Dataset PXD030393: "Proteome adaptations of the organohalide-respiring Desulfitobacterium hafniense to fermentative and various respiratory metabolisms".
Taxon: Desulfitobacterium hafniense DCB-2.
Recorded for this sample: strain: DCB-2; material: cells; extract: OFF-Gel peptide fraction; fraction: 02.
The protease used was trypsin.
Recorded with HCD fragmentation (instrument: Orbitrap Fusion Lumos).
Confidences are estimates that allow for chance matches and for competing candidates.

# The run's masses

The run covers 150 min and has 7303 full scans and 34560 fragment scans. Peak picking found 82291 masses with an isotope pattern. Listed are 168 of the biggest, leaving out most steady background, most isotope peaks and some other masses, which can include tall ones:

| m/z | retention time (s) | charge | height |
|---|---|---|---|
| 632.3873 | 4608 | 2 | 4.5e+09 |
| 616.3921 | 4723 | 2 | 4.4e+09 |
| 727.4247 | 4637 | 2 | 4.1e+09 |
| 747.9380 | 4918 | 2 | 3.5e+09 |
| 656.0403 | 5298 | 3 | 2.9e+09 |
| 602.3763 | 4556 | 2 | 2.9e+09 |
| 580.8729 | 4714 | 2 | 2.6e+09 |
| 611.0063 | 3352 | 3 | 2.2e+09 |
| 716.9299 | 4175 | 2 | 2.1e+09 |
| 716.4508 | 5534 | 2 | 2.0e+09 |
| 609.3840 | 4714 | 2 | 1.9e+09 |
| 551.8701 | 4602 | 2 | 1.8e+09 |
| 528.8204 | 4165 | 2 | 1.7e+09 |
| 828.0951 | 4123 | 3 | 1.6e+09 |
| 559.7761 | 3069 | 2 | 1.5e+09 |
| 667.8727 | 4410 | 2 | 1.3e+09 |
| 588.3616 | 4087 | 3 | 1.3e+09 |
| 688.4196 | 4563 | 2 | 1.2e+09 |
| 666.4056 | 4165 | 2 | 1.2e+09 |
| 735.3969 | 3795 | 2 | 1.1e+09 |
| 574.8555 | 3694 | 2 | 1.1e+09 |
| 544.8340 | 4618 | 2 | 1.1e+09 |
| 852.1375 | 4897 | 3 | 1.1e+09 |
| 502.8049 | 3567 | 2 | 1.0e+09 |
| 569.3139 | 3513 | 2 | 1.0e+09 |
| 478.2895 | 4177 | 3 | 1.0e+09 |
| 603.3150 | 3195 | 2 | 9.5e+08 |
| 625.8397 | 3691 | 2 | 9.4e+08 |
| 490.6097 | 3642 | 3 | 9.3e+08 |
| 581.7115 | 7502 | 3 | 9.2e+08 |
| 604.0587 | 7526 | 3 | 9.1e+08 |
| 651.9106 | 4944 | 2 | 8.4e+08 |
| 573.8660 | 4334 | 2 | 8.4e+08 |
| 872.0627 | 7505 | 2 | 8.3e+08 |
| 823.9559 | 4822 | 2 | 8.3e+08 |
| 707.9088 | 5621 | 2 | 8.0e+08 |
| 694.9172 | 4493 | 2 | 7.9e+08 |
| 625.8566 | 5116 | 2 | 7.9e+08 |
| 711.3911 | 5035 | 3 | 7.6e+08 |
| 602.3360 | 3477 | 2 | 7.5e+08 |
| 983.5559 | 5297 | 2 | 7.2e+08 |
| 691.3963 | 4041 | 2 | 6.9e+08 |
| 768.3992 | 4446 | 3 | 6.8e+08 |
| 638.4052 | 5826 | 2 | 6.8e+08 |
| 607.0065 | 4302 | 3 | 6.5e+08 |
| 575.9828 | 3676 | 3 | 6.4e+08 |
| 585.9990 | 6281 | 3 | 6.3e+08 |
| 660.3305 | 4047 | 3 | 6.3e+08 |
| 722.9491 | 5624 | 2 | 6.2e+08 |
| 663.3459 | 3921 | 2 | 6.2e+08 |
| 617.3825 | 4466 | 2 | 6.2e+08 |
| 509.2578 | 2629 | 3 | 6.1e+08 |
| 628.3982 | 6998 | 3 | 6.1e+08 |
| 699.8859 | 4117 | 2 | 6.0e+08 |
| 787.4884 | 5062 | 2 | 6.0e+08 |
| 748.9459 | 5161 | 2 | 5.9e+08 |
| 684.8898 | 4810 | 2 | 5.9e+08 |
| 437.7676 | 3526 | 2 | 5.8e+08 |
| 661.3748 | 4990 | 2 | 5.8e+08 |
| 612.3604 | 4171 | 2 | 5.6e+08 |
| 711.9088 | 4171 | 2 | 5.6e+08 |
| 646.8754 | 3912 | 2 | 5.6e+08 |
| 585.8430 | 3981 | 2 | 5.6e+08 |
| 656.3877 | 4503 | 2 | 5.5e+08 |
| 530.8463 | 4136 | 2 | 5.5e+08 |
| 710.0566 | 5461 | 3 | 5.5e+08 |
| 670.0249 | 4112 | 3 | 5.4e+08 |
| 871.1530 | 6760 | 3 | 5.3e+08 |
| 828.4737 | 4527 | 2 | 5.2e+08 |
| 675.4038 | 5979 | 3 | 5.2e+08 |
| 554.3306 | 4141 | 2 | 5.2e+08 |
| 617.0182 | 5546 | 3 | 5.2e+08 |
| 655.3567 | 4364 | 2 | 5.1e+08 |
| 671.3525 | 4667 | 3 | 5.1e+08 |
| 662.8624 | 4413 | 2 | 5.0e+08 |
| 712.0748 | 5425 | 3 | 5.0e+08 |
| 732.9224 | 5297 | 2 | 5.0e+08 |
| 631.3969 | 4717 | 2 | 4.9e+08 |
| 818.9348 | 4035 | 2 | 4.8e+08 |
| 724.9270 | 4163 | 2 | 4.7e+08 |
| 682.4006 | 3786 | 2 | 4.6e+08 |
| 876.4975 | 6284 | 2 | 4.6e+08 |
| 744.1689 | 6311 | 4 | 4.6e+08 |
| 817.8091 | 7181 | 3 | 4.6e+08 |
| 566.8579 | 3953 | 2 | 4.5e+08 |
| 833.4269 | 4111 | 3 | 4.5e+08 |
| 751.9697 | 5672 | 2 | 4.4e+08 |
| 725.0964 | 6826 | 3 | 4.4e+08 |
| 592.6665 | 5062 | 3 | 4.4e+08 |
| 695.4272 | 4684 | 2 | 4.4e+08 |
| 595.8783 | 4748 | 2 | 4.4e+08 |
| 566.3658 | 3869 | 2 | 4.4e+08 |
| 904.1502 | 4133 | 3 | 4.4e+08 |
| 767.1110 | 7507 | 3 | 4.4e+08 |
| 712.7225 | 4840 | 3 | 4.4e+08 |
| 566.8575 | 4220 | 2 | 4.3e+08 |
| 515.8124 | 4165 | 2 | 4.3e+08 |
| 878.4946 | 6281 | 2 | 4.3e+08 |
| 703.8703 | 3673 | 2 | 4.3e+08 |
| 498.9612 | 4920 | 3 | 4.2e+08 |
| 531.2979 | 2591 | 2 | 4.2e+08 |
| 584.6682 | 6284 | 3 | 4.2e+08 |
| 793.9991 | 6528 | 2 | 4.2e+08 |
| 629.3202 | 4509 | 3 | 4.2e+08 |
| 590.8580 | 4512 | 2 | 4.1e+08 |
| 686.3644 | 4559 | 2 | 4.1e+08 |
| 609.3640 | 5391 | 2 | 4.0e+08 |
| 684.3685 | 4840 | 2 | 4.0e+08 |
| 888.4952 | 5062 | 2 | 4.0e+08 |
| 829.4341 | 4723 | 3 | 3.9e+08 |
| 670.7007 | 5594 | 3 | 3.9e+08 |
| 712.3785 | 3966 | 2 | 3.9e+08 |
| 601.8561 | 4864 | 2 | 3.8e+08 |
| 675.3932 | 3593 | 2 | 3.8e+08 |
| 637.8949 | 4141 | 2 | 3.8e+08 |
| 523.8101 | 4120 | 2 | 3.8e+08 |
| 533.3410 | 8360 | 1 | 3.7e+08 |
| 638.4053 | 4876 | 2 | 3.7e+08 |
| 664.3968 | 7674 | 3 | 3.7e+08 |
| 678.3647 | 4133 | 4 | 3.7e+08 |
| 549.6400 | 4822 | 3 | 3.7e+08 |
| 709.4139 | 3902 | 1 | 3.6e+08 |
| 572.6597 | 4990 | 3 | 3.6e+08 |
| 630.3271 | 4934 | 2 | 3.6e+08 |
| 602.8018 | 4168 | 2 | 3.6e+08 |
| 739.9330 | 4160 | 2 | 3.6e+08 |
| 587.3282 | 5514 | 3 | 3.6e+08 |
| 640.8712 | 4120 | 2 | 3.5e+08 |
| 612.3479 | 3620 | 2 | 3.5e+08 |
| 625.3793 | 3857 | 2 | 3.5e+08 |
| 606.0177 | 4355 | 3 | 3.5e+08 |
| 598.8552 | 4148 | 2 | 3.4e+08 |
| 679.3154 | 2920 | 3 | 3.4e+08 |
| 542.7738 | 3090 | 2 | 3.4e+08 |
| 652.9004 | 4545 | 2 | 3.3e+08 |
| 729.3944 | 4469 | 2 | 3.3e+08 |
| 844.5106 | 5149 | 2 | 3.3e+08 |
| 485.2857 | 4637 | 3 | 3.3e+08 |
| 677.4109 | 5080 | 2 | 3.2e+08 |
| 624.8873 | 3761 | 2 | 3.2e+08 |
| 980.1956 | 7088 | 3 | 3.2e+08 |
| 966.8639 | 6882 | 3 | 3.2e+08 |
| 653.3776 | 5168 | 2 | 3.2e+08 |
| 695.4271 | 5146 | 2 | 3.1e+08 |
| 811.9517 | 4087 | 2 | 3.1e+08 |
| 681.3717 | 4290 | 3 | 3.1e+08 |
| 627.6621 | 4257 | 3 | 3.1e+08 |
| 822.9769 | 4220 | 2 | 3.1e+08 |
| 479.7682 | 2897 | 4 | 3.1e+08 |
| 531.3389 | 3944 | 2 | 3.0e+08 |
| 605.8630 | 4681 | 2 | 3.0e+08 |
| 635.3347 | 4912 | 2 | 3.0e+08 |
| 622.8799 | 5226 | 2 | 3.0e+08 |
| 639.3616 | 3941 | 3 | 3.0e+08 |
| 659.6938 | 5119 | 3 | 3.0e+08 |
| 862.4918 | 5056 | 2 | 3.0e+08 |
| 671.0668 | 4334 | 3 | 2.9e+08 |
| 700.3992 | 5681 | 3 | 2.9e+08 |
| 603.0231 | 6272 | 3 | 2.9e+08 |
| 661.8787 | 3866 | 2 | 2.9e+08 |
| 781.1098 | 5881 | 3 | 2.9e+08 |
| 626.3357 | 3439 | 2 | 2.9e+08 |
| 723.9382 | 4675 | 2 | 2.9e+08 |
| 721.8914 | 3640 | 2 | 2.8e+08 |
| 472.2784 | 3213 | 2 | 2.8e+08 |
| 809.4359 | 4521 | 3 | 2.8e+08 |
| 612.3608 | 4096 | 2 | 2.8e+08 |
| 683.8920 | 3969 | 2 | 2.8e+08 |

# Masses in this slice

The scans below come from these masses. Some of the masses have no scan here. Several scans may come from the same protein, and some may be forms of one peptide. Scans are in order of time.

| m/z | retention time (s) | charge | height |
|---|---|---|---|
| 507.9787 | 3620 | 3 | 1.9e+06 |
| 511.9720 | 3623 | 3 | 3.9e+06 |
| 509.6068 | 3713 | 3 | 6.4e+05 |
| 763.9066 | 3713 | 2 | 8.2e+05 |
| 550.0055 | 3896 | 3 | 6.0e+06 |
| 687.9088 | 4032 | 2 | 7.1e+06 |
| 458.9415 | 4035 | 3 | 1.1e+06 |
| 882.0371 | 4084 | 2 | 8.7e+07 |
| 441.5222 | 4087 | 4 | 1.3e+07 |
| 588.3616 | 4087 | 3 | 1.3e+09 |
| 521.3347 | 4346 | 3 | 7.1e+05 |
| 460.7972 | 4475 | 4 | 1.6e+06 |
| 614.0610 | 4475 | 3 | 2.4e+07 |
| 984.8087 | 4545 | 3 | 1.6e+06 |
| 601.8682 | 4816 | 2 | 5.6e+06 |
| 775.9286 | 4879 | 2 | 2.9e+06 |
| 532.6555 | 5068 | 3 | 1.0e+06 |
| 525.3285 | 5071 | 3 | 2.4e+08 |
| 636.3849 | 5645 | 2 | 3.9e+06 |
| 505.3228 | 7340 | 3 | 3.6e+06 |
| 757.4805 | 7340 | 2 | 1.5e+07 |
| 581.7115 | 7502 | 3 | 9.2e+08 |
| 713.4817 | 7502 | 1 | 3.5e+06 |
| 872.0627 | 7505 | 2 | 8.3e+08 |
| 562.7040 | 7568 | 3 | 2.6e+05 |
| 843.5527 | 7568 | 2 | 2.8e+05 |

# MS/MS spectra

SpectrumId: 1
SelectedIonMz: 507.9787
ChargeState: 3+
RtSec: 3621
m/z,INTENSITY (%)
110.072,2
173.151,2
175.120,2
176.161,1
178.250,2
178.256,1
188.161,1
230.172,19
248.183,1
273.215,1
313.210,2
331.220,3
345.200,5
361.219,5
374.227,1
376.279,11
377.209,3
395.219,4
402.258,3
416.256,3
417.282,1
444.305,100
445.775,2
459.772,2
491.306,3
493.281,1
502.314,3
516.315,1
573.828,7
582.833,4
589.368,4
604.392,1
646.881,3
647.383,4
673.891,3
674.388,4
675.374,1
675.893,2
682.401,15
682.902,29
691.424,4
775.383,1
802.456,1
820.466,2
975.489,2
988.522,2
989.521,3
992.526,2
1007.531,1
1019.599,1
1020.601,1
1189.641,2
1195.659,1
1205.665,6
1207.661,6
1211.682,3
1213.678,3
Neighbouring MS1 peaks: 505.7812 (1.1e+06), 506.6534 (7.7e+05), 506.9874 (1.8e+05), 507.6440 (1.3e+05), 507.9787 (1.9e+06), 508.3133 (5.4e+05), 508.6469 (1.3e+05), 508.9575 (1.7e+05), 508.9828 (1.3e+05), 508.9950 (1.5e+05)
Best match: [TMT6plex]-DK[TMT6plex]ESLDK[TMT6plex] [high]
Protein: Nuclease SbcCD subunit C (Dhaf_0760, B8FW38)
What each peak is:
intact tag 230.172
y1 376.279
b6^2+ 573.828
b1 345.200
y4 691.424
y6^2+ 589.368
y2 491.306
b3^2+ 416.256
b4^2+ 459.772
y5 820.466
y3 604.392
b5^2+ 516.315
y5-18 802.456

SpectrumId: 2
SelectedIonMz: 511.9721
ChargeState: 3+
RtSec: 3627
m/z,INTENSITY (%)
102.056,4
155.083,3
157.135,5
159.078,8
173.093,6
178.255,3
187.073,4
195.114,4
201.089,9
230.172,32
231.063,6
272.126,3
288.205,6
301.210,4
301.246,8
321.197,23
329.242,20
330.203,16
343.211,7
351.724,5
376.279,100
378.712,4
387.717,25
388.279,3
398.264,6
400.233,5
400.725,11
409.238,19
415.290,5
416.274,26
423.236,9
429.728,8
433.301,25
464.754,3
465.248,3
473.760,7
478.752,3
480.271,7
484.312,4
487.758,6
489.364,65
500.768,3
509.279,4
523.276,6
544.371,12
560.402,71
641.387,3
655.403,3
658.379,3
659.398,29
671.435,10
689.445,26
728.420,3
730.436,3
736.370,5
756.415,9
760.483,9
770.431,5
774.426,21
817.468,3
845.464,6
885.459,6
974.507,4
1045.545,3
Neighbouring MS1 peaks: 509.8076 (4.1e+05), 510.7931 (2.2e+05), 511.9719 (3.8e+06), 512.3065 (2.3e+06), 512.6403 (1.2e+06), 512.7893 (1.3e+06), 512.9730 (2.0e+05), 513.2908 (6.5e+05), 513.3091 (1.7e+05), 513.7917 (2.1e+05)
Best match: VSK[TMT6plex]DDAEAIK[TMT6plex] [high]
Protein: Large ribosomal subunit protein bL12 (rplL, B8G1V3)
What each peak is:
y1 376.279
y3 560.402
y2 489.364
intact tag 230.172
b4 659.398
y4 689.445
b5^2+ 387.717
b4-18^2+ 321.197
b5 774.426
b4^2+ 330.203
b3 544.371
y4-18 671.435
b5-18 756.415
b6^2+ 423.236
int(AE) 201.089
y5 760.483
int(DA-28) 159.078
int(DD) 231.063
b6 845.464
b8^2+ 523.276
int(AE-28) 173.093
b7^2+ 487.758
b7 974.507
b5-18^2+ 378.712
int(DA) 187.073
E immonium 102.056
b4-18 641.387
b8 1045.545
int(AEA) 272.126
b7-18^2+ 478.752
a6 817.468

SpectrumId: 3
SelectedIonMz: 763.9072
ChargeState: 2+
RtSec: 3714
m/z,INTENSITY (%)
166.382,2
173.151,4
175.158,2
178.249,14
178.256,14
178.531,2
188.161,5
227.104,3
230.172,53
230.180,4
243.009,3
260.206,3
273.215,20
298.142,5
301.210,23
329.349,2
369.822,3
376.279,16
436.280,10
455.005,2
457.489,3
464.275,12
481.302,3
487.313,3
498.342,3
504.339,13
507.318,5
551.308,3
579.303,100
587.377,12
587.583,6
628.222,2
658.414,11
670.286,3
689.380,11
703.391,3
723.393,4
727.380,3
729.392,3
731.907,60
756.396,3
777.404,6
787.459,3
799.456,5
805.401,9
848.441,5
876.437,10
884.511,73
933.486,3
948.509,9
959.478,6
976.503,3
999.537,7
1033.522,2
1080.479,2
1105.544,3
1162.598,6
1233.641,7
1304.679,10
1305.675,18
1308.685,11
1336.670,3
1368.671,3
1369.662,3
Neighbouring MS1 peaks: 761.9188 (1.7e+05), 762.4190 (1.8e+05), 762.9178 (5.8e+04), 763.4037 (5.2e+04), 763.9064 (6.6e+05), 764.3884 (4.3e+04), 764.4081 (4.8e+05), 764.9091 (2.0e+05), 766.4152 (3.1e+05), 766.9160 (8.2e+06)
Best match: [TMT6plex]-AYDPEAM[Oxidation]QK[TMT6plex] [high]
Protein: Nuclease SbcCD subunit C (Dhaf_0760, B8FW38)
What each peak is:
b3 579.303
y6-64 884.511
precursor-64^2+ 731.907
intact tag 230.172
b1 301.210
a1 273.215
y1 376.279
y2 504.339
y3-64 587.377
b2 464.275
y4-64 658.414
a2 436.280
b6 876.437
y6 948.509
b5 805.401
y7-64 999.537
y8-64 1162.598
a5 777.404
b7-64 959.478
int(PEA) 298.142
a6 848.441
y2-17 487.313
a3 551.308
y5-64 787.459

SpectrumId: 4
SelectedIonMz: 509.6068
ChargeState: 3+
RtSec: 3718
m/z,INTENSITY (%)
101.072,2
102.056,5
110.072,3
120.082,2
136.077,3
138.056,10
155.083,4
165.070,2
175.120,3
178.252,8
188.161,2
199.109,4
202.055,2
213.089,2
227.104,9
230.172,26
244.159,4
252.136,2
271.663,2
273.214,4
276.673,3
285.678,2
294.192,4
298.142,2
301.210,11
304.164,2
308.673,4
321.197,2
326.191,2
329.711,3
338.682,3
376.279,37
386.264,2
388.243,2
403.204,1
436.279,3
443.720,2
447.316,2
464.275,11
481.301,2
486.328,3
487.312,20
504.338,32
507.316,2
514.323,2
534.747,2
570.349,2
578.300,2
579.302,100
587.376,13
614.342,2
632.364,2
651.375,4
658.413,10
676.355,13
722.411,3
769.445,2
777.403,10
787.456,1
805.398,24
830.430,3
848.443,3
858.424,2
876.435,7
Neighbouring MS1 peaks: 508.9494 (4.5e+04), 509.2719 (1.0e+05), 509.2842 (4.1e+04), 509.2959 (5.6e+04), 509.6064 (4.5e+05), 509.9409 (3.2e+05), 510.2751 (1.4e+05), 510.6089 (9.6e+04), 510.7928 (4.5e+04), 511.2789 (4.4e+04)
The same neutral mass as scan 3, in a different charge state and at about the same time. Shared peaks include that scan's b1, b2, b3, b5, b6, y1 and y2.
Best match: [TMT6plex]-AYDPEAM[Oxidation]QK[TMT6plex] [high]
Protein: Nuclease SbcCD subunit C (Dhaf_0760, B8FW38)
What each peak is:
b3 579.302
y1 376.279
y2 504.338
intact tag 230.172
b5 805.398
y2-17 487.312
b4 676.355
y3-64 587.376
b2 464.275
b1 301.210
a5 777.403
y4-64 658.413
int(PE) 227.104
b6 876.435
E immonium 102.056
a1 273.214
int(PE-28) 199.109
y2-17^2+ 244.159
y3 651.375
y3-64^2+ 294.192
y2-18 486.328
Y immonium 136.077
y4 722.411
a2 436.279
a6 848.443
y3^2+ 326.191
b6-18 858.424
Q immonium 101.072
int(DP) 213.089
int(PEA) 298.142
y5-64 787.456

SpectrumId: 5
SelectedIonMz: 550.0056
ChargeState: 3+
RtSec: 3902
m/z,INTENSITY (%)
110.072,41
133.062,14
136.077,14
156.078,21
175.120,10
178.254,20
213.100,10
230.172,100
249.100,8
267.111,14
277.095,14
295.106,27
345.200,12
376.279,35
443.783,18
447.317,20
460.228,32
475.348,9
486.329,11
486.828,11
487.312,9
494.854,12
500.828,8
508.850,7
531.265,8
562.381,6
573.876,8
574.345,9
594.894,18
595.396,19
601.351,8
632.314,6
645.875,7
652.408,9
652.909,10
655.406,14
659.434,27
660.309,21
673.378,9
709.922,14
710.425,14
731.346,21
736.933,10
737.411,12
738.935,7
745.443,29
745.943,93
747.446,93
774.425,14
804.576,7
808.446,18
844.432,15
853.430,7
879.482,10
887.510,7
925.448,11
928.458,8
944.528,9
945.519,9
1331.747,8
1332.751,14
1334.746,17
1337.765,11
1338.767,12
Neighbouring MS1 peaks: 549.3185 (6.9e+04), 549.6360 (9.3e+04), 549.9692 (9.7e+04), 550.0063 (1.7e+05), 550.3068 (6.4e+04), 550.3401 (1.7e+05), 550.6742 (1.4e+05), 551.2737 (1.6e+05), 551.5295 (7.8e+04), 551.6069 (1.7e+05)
Best match: [TMT6plex]-DDAEAIK[TMT6plex]AK[TMT6plex] [high]
Protein: Large ribosomal subunit protein bL12 (rplL, B8G1V3)
What each peak is:
intact tag 230.172
y1 376.279
b2 460.228
b4 660.309
b5 731.346
y2 447.317
y7^2+ isotope 595.396
y7^2+ 594.894
b6 844.432
b1 345.200
y5^2+ 494.854
y8^2+ isotope 652.909
y8^2+ 652.408
b7^2+ 601.351
b3 531.265
y3 804.576
a4 632.314

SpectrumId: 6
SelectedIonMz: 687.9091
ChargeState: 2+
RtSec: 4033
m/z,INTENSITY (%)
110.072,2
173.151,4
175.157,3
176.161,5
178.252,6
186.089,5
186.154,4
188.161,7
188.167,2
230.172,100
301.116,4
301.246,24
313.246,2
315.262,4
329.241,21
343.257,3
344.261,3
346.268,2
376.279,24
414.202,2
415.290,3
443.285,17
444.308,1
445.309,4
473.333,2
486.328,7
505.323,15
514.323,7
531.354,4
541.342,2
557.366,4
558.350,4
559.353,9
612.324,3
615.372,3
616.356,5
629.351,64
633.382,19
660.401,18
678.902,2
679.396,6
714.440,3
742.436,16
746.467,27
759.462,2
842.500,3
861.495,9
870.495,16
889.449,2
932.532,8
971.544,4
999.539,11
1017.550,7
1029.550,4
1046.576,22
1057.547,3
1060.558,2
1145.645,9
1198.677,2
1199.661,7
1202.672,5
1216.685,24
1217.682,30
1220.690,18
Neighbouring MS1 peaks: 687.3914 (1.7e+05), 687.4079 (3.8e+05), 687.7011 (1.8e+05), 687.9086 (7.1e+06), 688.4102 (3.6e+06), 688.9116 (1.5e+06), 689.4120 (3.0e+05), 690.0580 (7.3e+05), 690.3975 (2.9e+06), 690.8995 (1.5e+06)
Best match: [TMT6plex]-VNADIQEK[TMT6plex] [high]
Protein: Nuclease SbcCD subunit C (Dhaf_0760, B8FW38)
What each peak is:
intact tag 230.172
b4 629.351
y4 746.467
y1 376.279
a1 301.246
y7 1046.576
b1 329.241
y3 633.382
b2 443.285
b5 742.436
b6 870.495
y2 505.323
b7 999.539
y5 861.495
y6 932.532
b3 514.323
a3 486.328
precursor-17^2+ 679.396
int(NA) 186.089
y3-17 616.356
int(NAD) 301.116
y7-17 1029.550
a7 971.544
a6 842.500
b4-17 612.324
a5 714.440
a2 415.290
y3-18 615.372
precursor-18^2+ 678.902
int(NADI) 414.202

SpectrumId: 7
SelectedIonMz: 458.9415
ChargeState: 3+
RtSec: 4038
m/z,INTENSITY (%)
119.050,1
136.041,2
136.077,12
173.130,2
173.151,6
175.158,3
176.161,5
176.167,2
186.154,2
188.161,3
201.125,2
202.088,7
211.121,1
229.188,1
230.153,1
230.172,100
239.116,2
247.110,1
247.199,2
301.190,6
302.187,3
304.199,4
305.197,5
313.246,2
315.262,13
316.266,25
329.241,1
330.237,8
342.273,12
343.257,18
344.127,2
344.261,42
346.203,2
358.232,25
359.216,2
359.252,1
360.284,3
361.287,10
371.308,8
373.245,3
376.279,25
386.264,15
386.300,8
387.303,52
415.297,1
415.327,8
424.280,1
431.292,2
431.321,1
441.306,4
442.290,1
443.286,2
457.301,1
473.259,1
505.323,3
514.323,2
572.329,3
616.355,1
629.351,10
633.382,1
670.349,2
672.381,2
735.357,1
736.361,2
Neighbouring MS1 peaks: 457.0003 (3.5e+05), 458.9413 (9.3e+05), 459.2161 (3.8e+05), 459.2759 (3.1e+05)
Same neutral mass as scan 6, at another charge and at about the same time. Recurring here: that scan's b1, b2, b3, b4, y1, y2 and y3.
Best match: [TMT6plex]-VNADIQEK[TMT6plex] [fairly high]
Protein: Nuclease SbcCD subunit C (Dhaf_0760, B8FW38)
What each peak is:
intact tag 230.172
y1 376.279
b4 629.351
y2 505.323
b3 514.323
b2 443.286
y3-17 616.355
b1 329.241
y1-17 359.252
y3 633.382

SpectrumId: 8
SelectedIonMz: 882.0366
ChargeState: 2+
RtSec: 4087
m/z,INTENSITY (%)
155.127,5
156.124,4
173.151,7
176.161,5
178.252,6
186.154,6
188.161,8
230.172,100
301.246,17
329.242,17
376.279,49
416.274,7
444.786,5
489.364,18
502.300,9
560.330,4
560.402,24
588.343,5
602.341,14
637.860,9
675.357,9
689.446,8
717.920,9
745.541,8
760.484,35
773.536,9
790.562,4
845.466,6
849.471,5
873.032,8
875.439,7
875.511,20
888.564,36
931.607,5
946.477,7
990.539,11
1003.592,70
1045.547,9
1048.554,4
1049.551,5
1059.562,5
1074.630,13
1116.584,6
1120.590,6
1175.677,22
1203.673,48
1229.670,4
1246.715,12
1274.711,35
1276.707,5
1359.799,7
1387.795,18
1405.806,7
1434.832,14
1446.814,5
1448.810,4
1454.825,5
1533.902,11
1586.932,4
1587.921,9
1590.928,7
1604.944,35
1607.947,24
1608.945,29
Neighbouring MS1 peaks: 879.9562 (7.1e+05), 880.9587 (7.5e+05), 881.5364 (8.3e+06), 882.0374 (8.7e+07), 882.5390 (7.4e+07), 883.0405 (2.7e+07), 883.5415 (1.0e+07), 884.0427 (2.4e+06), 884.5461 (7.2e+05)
Compared with scan 2, this peptide measures about 229.16 Da heavier. The peaks in common include that scan's y1, y2, y3, y4 and y5. Shifted by that mass, divided by the ion's charge: scan 2's b3 to 773.536, b4 to 888.564, b5 to 1003.592, b5^2+ to 502.300, b6 to 1074.630.
Best match: [TMT6plex]-VSK[TMT6plex]DDAEAIK[TMT6plex] [high]
Protein: Large ribosomal subunit protein bL12 (rplL, B8G1V3)
What each peak is:
intact tag 230.172
b5 1003.592
y1 376.279
b7 1203.673
b4 888.564
y5 760.484
b8 1274.711
y3 560.402
a7 1175.677
y6 875.511
y2 489.364
b9 1387.795
a1 301.246
b1 329.242
b7^2+ 602.341
y9 1434.832
b6 1074.630
a8 1246.715
y7 990.539
int(SK[TMT6plex]DD) 675.357
b3 773.536
b5^2+ 502.300
b8^2+ 637.860
y9^2+ 717.920
precursor-18^2+ 873.032
a3 745.541
y4 689.446
a9 1359.799
b2 416.274
int(SK[TMT6plex]D) 560.330

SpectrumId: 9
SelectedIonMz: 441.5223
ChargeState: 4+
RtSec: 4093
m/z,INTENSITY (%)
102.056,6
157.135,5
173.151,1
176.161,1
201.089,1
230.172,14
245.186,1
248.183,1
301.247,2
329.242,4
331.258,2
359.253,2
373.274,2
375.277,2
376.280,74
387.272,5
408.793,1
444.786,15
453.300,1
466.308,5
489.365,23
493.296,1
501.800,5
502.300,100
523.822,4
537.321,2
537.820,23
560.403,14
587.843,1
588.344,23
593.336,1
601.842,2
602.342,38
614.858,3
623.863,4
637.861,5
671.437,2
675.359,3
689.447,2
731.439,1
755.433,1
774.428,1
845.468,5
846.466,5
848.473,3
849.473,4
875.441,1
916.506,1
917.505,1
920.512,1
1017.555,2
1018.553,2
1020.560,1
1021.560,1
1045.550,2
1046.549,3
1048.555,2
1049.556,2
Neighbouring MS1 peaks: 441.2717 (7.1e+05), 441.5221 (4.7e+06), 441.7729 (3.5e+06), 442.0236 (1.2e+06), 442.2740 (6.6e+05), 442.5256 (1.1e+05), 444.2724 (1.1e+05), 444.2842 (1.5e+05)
Same neutral mass as scan 8, in a different charge state and at about the same time. Recurring here: that scan's b1, b5^2+, b7^2+, b8^2+, y1, y2, y3 and y4.
Best match: [TMT6plex]-VSK[TMT6plex]DDAEAIK[TMT6plex] [high]
Protein: Large ribosomal subunit protein bL12 (rplL, B8G1V3)
What each peak is:
b5^2+ 502.300
y1 376.280
b7^2+ 602.342
y2 489.365
b6^2+ 537.820
b4^2+ 444.786
intact tag 230.172
y3 560.403
E immonium 102.056
b3^2+ 387.272
b8^2+ 637.861
b1 329.242
int(SK[TMT6plex]DD) 675.359
a1 301.247
y4-18 671.437
y4 689.447
y1-17 359.253
b5-18^2+ 493.296
b7-18^2+ 593.336
y2^2+ 245.186
int(AE) 201.089

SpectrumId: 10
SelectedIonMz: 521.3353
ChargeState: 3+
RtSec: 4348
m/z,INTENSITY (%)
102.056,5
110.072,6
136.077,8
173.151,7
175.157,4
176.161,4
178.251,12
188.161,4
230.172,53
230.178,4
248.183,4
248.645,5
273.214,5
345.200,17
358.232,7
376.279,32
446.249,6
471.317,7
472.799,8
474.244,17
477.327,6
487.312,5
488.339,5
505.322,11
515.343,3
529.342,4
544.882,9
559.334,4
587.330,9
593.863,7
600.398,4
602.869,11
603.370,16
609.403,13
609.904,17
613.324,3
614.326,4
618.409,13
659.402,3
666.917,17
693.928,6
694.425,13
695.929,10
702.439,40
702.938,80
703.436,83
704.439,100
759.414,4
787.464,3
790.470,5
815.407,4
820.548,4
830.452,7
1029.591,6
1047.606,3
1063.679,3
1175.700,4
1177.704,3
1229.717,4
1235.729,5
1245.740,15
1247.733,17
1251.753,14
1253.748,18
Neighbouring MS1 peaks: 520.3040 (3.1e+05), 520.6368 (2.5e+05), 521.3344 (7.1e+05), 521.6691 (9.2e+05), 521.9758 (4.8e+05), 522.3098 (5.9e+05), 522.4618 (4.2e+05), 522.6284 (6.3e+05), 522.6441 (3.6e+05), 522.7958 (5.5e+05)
Best match: [TMT6plex]-DEIK[TMT6plex]ELK[TMT6plex] [very low]; else [TMT6plex]-DEIEK[TMT6plex]LK[TMT6plex] [very low]
What each peak is for the first candidate:
intact tag 230.172
y1 376.279
b2 474.244
y6^2+ isotope 609.904
b1 345.200
y3 618.409
y6^2+ 609.403
y5^2+ 544.882
b3 587.330
b4^2+ 472.799
b6^2+ 593.863
a2 446.249
y4^2+ 488.339
E immonium 102.056
y3-18 600.398
a3 559.334

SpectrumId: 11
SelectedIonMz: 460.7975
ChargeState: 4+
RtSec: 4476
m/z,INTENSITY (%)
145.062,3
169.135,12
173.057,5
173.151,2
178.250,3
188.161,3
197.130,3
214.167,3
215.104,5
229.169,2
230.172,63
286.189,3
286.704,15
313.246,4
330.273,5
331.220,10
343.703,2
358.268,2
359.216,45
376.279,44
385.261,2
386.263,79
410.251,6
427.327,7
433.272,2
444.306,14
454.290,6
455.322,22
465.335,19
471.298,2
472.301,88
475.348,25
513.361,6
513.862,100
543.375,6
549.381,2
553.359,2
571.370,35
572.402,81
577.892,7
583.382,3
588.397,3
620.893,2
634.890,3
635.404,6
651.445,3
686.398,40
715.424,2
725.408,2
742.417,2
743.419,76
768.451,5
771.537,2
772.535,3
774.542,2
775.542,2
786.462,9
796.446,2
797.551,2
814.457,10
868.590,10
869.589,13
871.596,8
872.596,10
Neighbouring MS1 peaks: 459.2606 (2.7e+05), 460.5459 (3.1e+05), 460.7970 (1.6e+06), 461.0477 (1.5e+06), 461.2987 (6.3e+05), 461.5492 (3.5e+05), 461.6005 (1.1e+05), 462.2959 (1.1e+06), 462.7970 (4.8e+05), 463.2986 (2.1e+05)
Best match: [TMT6plex]-ELVDGAPK[TMT6plex]PVK[TMT6plex] [high]
Protein: Large ribosomal subunit protein bL12 (rplL, B8G1V3)
What each peak is:
y5^2+ 513.862
b2 472.301
y3 572.402
b5 743.419
intact tag 230.172
b1 359.216
y1 376.279
b4 686.398
b3 571.370
y2 475.348
int(PK[TMT6plex]) 455.322
y4^2+ 465.335
y3^2+ 286.704
a2 444.306
int(PV-28) 169.135
b6 814.457
a1 331.220
a6 786.462
int(PK[TMT6plex]-28) 427.327
y7^2+ 577.892
a3 543.375
y8^2+ 635.404
b2-18 454.290
int(VD) 215.104
int(DG) 173.057
int(DG-28) 145.062
int(GAPK[TMT6plex]) 583.382
int(PK[TMT6plex]PV) 651.445
int(PV) 197.130
b8^2+ 634.890
b6-18 796.446
b5-18 725.408
b3-18 553.359
y6^2+ 549.381
y1-18 358.268
a5 715.424

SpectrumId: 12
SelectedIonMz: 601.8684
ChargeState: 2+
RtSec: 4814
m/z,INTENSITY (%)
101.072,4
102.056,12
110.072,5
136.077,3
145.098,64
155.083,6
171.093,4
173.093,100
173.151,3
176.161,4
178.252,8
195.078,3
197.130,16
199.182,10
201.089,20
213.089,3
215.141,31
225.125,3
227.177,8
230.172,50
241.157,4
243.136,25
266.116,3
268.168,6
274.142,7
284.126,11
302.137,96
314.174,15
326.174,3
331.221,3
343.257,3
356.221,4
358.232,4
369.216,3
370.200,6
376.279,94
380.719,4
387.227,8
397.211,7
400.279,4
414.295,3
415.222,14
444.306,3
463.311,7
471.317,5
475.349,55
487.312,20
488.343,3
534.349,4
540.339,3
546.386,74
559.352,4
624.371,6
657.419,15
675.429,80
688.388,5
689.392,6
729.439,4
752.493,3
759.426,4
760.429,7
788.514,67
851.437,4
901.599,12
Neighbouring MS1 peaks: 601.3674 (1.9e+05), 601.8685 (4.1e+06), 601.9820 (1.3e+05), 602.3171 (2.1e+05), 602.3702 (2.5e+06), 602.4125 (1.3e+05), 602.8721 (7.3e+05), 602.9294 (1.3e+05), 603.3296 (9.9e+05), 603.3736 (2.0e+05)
Best match: TAEILEAVK[TMT6plex] [high]
Protein: Large ribosomal subunit protein bL12 (rplL, B8G1V3)
What each peak is:
b2 173.093
b3 302.137
y1 376.279
y4 675.429
y3 546.386
y5 788.514
a2 145.098
y2 475.349
intact tag 230.172
int(EI-28) 215.141
int(EI) 243.136
int(AE) 201.089
y4-18 657.419
int(AEI) 314.174
b4 415.222
y6 901.599
E immonium 102.056
b3-18 284.126
int(IL-28) 199.182
a4 387.227
int(IL) 227.177
b4-18 397.211
a3 274.142
b2-18 155.083
int(EIL) 356.221
int(EI-18) 225.125

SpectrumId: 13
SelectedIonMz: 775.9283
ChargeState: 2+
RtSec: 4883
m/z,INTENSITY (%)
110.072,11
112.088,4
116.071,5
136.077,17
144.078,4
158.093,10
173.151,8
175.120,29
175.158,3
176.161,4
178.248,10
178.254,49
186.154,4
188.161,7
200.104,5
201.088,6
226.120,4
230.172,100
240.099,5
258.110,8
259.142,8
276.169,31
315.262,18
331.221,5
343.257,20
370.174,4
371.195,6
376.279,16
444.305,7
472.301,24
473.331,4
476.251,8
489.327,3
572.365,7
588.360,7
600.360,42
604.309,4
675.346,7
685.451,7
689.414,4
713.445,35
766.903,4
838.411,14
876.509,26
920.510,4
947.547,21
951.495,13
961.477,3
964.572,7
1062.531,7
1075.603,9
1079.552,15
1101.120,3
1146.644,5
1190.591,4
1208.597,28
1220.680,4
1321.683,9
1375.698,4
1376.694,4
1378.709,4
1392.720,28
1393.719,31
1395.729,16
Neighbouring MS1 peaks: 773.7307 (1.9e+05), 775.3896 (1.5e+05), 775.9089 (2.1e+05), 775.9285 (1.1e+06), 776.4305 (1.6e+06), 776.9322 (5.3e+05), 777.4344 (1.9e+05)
Best match: [TMT6plex]-IEQIYAQAETR [high]
Protein: Nuclease SbcCD subunit C (Dhaf_0760, B8FW38)
What each peak is:
intact tag 230.172
b3 600.360
b4 713.445
y2 276.169
y1 175.120
y10 1208.597
b5 876.509
b2 472.301
b6 947.547
b1 343.257
a1 315.262
Y immonium 136.077
y9 1079.552
y7 838.411
y8 951.495
y1-17 158.093
b7 1075.603
y2-17 259.142
y4 476.251
int(EQ) 258.110
y9-17 1062.531
a2 444.305
a3 572.365
a4 685.451
y6 675.346
int(EQI) 371.195
int(AE) 201.088
int(EQ-18) 240.099
int(AQ) 200.104
b8 1146.644
y5 604.309
R-17 immonium 112.088
y10-18 1190.591

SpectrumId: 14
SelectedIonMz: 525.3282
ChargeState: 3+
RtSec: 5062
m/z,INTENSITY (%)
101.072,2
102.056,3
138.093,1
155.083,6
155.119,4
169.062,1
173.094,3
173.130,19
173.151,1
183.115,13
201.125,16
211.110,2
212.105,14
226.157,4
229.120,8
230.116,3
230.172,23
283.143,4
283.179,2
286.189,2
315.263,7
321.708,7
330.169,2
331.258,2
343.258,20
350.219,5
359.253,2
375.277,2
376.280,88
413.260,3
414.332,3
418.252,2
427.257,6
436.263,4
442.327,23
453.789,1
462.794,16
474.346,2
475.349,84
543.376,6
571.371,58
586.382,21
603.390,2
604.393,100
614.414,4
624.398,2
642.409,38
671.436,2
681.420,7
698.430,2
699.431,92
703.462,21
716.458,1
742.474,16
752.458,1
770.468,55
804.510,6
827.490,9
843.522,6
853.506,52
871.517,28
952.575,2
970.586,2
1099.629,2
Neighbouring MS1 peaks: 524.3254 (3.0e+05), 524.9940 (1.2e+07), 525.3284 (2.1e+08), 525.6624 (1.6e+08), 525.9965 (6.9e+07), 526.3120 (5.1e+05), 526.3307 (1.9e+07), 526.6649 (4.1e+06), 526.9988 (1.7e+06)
Best match: [TMT6plex]-LVEAGATVEVK[TMT6plex] [high]
Protein: Large ribosomal subunit protein bL12 (rplL, B8G1V3)
What each peak is:
y3 604.393
b5 699.431
y1 376.280
y2 475.349
b3 571.371
b6 770.468
b7-18 853.506
b4 642.409
b7 871.517
b2 442.327
intact tag 230.172
y4 703.462
y3-18 586.382
b1 343.258
int(TV-28) 173.130
int(TV) 201.125
a6 742.474
int(GAT-18) 212.105
int(TV-18) 183.115
int(VE) 229.120
a1 315.263
b5-18 681.420
a7 843.522
int(AT-18) 155.083
y5 804.510
a3 543.376
a4 614.414
a2 414.332
int(AT) 173.094
E immonium 102.056
int(GAT) 230.116
b9 1099.629
b4-18 624.398
b8-18 952.575
a5 671.436
int(VE-18) 211.110
b8 970.586
int(TVE) 330.169
y1-17 359.253
b6-18 752.458

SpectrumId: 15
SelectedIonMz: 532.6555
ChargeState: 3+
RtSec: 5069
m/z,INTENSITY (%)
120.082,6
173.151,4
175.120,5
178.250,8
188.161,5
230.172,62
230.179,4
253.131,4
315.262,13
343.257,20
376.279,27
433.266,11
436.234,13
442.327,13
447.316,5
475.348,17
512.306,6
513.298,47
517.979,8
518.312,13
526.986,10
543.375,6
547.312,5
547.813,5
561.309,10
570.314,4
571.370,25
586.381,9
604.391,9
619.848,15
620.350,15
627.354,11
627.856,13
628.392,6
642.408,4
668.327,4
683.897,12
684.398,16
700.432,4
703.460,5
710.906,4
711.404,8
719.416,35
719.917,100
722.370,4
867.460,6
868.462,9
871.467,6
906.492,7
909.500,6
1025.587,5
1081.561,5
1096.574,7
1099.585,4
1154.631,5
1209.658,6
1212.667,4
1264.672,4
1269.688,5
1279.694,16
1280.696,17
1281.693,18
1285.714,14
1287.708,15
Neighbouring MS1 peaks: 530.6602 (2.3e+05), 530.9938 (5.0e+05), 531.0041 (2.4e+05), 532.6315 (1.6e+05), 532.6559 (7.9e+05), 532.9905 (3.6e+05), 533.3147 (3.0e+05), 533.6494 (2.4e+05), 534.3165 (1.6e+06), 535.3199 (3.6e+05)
Best match: unidentified

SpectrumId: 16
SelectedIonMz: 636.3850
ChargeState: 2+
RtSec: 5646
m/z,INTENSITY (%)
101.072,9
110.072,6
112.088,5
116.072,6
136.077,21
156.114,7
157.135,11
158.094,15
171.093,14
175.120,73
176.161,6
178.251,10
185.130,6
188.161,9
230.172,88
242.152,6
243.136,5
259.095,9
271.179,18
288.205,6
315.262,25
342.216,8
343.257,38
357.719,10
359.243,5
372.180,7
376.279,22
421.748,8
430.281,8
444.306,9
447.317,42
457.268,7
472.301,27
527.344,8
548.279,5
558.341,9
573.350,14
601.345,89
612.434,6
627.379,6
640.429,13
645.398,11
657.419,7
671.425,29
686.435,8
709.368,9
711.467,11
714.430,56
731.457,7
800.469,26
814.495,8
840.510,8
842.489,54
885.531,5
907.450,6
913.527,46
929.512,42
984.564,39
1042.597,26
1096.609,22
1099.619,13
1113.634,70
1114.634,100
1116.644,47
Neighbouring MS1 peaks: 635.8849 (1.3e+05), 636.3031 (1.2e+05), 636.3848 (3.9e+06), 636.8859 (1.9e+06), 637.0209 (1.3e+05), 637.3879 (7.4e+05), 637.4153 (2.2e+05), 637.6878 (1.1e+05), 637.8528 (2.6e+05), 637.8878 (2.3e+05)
Best match: [TMT6plex]-LEEIQAALR [high]
Protein: Nuclease SbcCD subunit C (Dhaf_0760, B8FW38)
What each peak is:
b3 601.345
intact tag 230.172
y1 175.120
b4 714.430
b5 842.489
b6 913.527
y8 929.512
b7 984.564
b1 343.257
y6 671.425
b2 472.301
y7 800.469
a1 315.262
y2-17 271.179
y1-17 158.094
a3 573.350
int(AL-28) 157.135
Q immonium 101.072
y5 558.341
int(EE) 259.095
a2 444.306
a4 686.435
y4 430.281
a5 814.495
y3-17 342.216
int(EEI) 372.180
int(IQ) 242.152
y2 288.205
int(AL) 185.130
precursor-18^2+ 627.379
y3 359.243
int(EI) 243.136
R-17 immonium 112.088
a6 885.531

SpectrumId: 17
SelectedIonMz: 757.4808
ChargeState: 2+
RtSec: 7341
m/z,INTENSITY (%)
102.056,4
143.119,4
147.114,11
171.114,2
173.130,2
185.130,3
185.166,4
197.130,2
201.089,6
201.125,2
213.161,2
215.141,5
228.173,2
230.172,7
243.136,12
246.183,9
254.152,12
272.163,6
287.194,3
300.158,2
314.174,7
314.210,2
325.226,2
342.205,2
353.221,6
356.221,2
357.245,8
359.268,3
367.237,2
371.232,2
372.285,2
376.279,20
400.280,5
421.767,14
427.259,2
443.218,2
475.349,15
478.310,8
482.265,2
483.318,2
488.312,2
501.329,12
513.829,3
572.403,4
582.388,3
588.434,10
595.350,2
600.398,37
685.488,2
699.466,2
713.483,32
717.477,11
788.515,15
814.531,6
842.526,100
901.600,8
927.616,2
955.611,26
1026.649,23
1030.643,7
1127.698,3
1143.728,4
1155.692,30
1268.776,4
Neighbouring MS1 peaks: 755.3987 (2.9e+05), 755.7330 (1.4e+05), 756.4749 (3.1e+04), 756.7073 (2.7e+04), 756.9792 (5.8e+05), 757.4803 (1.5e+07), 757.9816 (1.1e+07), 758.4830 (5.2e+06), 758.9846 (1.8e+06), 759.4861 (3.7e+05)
Best match: GLTVLELAELVK[TMT6plex] [high]
Protein: Large ribosomal subunit protein bL12 (rplL, B8G1V3)
What each peak is:
y1 376.279
y2 475.349
y5 788.515
b3-18 254.152
y4 717.477
y3 588.434
y6 901.600
intact tag 230.172
int(ELA) 314.174
y7 1030.643
b3 272.163
b4-18 353.221
y8 1143.728
E immonium 102.056
a2 143.119
b2 171.114
int(VLE) 342.205
b4 371.232
int(LEL) 356.221
int(LTV) 314.210
y4-18 699.466
int(LELA) 427.259
int(ELAE) 443.218
b6-18 595.350

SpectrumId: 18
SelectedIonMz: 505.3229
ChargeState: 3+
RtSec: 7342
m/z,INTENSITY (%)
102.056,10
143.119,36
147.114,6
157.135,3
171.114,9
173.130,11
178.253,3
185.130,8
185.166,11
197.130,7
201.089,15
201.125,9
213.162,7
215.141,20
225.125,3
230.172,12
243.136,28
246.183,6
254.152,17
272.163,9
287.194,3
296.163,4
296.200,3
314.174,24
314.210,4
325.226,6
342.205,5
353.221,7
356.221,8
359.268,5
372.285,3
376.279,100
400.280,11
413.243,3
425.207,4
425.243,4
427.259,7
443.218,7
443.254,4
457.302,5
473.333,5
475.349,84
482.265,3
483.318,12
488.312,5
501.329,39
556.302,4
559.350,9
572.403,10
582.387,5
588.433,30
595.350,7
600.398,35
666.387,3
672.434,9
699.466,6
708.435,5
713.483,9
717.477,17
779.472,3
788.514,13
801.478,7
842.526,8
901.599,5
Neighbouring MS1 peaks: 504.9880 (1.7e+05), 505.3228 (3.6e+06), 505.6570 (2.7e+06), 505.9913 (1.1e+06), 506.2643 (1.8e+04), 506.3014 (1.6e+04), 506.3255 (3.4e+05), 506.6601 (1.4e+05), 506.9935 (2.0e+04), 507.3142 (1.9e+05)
Same neutral mass as scan 17, in a different charge state and at about the same time. The peaks in common include scan 17's b2, b3, y1, y2, y3, y4, y5 and y6.
Best match: GLTVLELAELVK[TMT6plex] [high]
Protein: Large ribosomal subunit protein bL12 (rplL, B8G1V3)
What each peak is:
y1 376.279
y2 475.349
a2 143.119
y3 588.433
int(LE) 243.136
int(ELA) 314.174
int(LT) 215.141
y4 717.477
b3-18 254.152
int(AE) 201.089
y5 788.514
intact tag 230.172
int(VL-28) 185.166
int(TV-28) 173.130
E immonium 102.056
b3 272.163
b2 171.114
int(TV) 201.125
int(LA) 185.130
int(LEL) 356.221
int(ELAE) 443.218
int(LELA) 427.259
int(VL) 213.162
b4-18 353.221
int(LT-18) 197.130
b6-18 595.350
y4-18 699.466
int(VLE) 342.205
y6 901.599
b7-18 708.435
int(ELA-18) 296.163
int(LTV) 314.210
int(TVLE) 443.254
int(LA-28) 157.135
int(AELV) 413.243
b8-18 779.472
int(LE-18) 225.125
int(LTV-18) 296.200

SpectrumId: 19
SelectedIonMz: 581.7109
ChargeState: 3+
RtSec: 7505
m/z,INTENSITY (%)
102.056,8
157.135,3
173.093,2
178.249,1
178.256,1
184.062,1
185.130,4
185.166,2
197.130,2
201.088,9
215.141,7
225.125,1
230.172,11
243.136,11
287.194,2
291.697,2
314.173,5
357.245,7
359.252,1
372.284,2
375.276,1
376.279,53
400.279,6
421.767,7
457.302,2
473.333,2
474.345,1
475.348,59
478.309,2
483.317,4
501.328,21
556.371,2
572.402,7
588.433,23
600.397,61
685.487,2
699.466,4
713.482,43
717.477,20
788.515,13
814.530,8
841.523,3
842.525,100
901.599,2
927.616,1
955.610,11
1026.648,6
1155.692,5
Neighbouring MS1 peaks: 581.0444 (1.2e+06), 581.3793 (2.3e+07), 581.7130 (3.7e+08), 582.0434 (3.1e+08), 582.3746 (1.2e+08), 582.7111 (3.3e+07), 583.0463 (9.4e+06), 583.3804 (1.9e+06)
Compared with scan 17, the neutral mass is about 229.16 Da heavier. Recurring here: scan 17's y1, y2, y3, y4, y5 and y6. Shifted by that mass: that scan's b2 to 400.279, b3 to 501.328, b4 to 600.397.
Best match: [TMT6plex]-GLTVLELAELVK[TMT6plex] [high]
Protein: Large ribosomal subunit protein bL12 (rplL, B8G1V3)
What each peak is:
b6 842.525
b4 600.397
y2 475.348
y1 376.279
b5 713.482
y3 588.433
b3 501.328
y4 717.477
y5 788.515
intact tag 230.172
int(LE) 243.136
b7 955.610
int(AE) 201.088
E immonium 102.056
a6 814.530
a4 572.402
int(LT) 215.141
b2 400.279
b8 1026.648
b9 1155.692
int(ELA) 314.173
y4-18 699.466
b3-18 483.317
int(LA) 185.130
int(LA-28) 157.135
a5 685.487
y6 901.599
int(AE-28) 173.093
a2 372.284
a3 473.333
b1 287.194
int(LT-18) 197.130
a7 927.616
y1-17 359.252
int(LE-18) 225.125

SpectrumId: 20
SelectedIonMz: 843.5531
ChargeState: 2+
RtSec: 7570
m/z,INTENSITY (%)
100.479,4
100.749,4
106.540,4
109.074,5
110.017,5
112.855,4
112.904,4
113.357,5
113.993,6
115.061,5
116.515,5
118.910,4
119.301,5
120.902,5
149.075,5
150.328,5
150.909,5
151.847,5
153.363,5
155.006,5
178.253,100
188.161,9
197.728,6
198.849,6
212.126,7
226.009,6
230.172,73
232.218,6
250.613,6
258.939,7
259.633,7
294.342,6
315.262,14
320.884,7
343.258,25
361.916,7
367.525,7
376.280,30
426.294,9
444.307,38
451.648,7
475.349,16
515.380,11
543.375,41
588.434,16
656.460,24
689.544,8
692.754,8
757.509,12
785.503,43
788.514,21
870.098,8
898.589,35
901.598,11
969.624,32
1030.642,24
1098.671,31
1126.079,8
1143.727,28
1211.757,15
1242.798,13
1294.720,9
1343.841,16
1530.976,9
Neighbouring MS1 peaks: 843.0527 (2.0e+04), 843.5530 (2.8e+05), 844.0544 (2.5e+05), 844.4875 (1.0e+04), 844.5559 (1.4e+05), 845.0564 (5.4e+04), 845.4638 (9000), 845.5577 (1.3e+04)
Compared with scan 19, this peptide measures about 57.02 Da lighter. Shared peaks include that scan's y1, y2, y3, y5 and y6. Shifted by that mass: that scan's b2 to 343.258 (b1 here), b3 to 444.307 (b2 here), b4 to 543.375 (b3 here), b5 to 656.460 (b4 here), b6 to 785.503 (b5 here).
Best match: [TMT6plex]-LTVLELAELVK[TMT6plex] [high]
Protein: Large ribosomal subunit protein bL12 (rplL, B8G1V3)
What each peak is:
intact tag 230.172
b5 785.503
b3 543.375
b2 444.307
b6 898.589
b7 969.624
b8 1098.671
y1 376.280
y8 1143.727
b1 343.258
b4 656.460
y7 1030.642
y5 788.514
y3 588.434
y2 475.349
y10 1343.841
b9 1211.757
a1 315.262
y9 1242.798
a5 757.509
y6 901.598
a3 515.380
b2-18 426.294

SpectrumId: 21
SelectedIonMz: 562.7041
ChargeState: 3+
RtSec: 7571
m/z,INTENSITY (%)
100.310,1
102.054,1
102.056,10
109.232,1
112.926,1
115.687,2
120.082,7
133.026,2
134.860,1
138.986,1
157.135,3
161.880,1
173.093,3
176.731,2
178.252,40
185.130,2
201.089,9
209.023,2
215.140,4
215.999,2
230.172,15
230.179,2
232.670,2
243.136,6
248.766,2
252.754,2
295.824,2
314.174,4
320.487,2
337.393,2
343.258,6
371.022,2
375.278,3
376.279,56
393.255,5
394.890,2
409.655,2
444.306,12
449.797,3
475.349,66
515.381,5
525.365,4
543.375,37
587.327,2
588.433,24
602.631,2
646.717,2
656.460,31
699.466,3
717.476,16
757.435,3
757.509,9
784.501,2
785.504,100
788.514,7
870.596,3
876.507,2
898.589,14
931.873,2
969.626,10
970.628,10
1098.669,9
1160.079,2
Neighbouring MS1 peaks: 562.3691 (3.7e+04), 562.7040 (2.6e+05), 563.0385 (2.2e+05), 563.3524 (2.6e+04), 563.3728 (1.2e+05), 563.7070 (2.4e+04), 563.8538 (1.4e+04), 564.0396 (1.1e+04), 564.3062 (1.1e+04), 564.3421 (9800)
The same neutral mass as scan 20, in a different charge state and at about the same time. Recurring here: scan 20's b5, b6, b7, b8, y1, y2, y3 and y5.
Best match: [TMT6plex]-LTVLELAELVK[TMT6plex] [high]
Protein: Large ribosomal subunit protein bL12 (rplL, B8G1V3)
What each peak is:
b5 785.504
y2 475.349
y1 376.279
b3 543.375
b4 656.460
y3 588.433
y4 717.476
intact tag 230.172
b6 898.589
b2 444.306
E immonium 102.056
b7 isotope 970.628
b7 969.626
int(AE) 201.089
b8 1098.669
a5 757.509
y5 788.514
b1 343.258
int(LE) 243.136
a3 515.381
int(LE-28) 215.140
int(ELA) 314.174
b3-18 525.365
y4-18 699.466
int(AE-28) 173.093
int(LA-28) 157.135
a6 870.596
int(LA) 185.130

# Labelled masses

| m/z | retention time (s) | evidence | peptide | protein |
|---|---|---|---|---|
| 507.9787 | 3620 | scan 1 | [TMT6plex]-DK[TMT6plex]ESLDK[TMT6plex] | Nuclease SbcCD subunit C (B8FW38) |
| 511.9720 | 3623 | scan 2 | VSK[TMT6plex]DDAEAIK[TMT6plex] | rplL |
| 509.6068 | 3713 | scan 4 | [TMT6plex]-AYDPEAM[Oxidation]QK[TMT6plex] | Nuclease SbcCD subunit C (B8FW38) |
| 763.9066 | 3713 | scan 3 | [TMT6plex]-AYDPEAM[Oxidation]QK[TMT6plex] | Nuclease SbcCD subunit C (B8FW38) |
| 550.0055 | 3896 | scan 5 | [TMT6plex]-DDAEAIK[TMT6plex]AK[TMT6plex] | rplL |
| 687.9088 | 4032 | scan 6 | [TMT6plex]-VNADIQEK[TMT6plex] | Nuclease SbcCD subunit C (B8FW38) |
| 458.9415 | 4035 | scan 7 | [TMT6plex]-VNADIQEK[TMT6plex] | Nuclease SbcCD subunit C (B8FW38) |
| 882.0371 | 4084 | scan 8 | [TMT6plex]-VSK[TMT6plex]DDAEAIK[TMT6plex] | rplL |
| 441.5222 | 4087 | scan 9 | [TMT6plex]-VSK[TMT6plex]DDAEAIK[TMT6plex] | rplL |
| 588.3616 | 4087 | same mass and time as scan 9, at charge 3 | [TMT6plex]-VSK[TMT6plex]DDAEAIK[TMT6plex] | rplL |
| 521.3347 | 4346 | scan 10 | [TMT6plex]-DEIK[TMT6plex]ELK[TMT6plex] (only a guess) | - |
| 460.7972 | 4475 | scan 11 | [TMT6plex]-ELVDGAPK[TMT6plex]PVK[TMT6plex] | rplL |
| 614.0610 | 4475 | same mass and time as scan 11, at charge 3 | [TMT6plex]-ELVDGAPK[TMT6plex]PVK[TMT6plex] | rplL |
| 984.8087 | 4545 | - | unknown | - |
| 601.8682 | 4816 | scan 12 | TAEILEAVK[TMT6plex] | rplL |
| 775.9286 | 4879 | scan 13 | [TMT6plex]-IEQIYAQAETR | Nuclease SbcCD subunit C (B8FW38) |
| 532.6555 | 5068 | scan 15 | unknown | - |
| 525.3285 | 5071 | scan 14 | [TMT6plex]-LVEAGATVEVK[TMT6plex] | rplL |
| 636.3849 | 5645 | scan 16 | [TMT6plex]-LEEIQAALR | Nuclease SbcCD subunit C (B8FW38) |
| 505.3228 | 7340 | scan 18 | GLTVLELAELVK[TMT6plex] | rplL |
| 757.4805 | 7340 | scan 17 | GLTVLELAELVK[TMT6plex] | rplL |
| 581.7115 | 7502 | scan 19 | [TMT6plex]-GLTVLELAELVK[TMT6plex] | rplL |
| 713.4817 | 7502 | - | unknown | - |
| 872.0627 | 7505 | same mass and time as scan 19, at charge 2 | [TMT6plex]-GLTVLELAELVK[TMT6plex] | rplL |
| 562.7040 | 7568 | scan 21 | [TMT6plex]-LTVLELAELVK[TMT6plex] | rplL |
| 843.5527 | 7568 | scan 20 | [TMT6plex]-LTVLELAELVK[TMT6plex] | rplL |

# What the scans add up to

- Scans 1, 3, 4, 6, 7, 13 and 16: 5 peptides of Nuclease SbcCD subunit C (Dhaf_0760, B8FW38). These scans cover residues 399-406, 599-607, 650-658, 836-846 and 878-884 of its 1165 residues.
- Scans 2, 5, 8, 9, 11, 12, 14, 17, 18, 19, 20 and 21: 7 peptides of Large ribosomal subunit protein bL12 (rplL, B8G1V3). These scans cover residues 4-24, 89-99 and 102-124 of its 124 residues.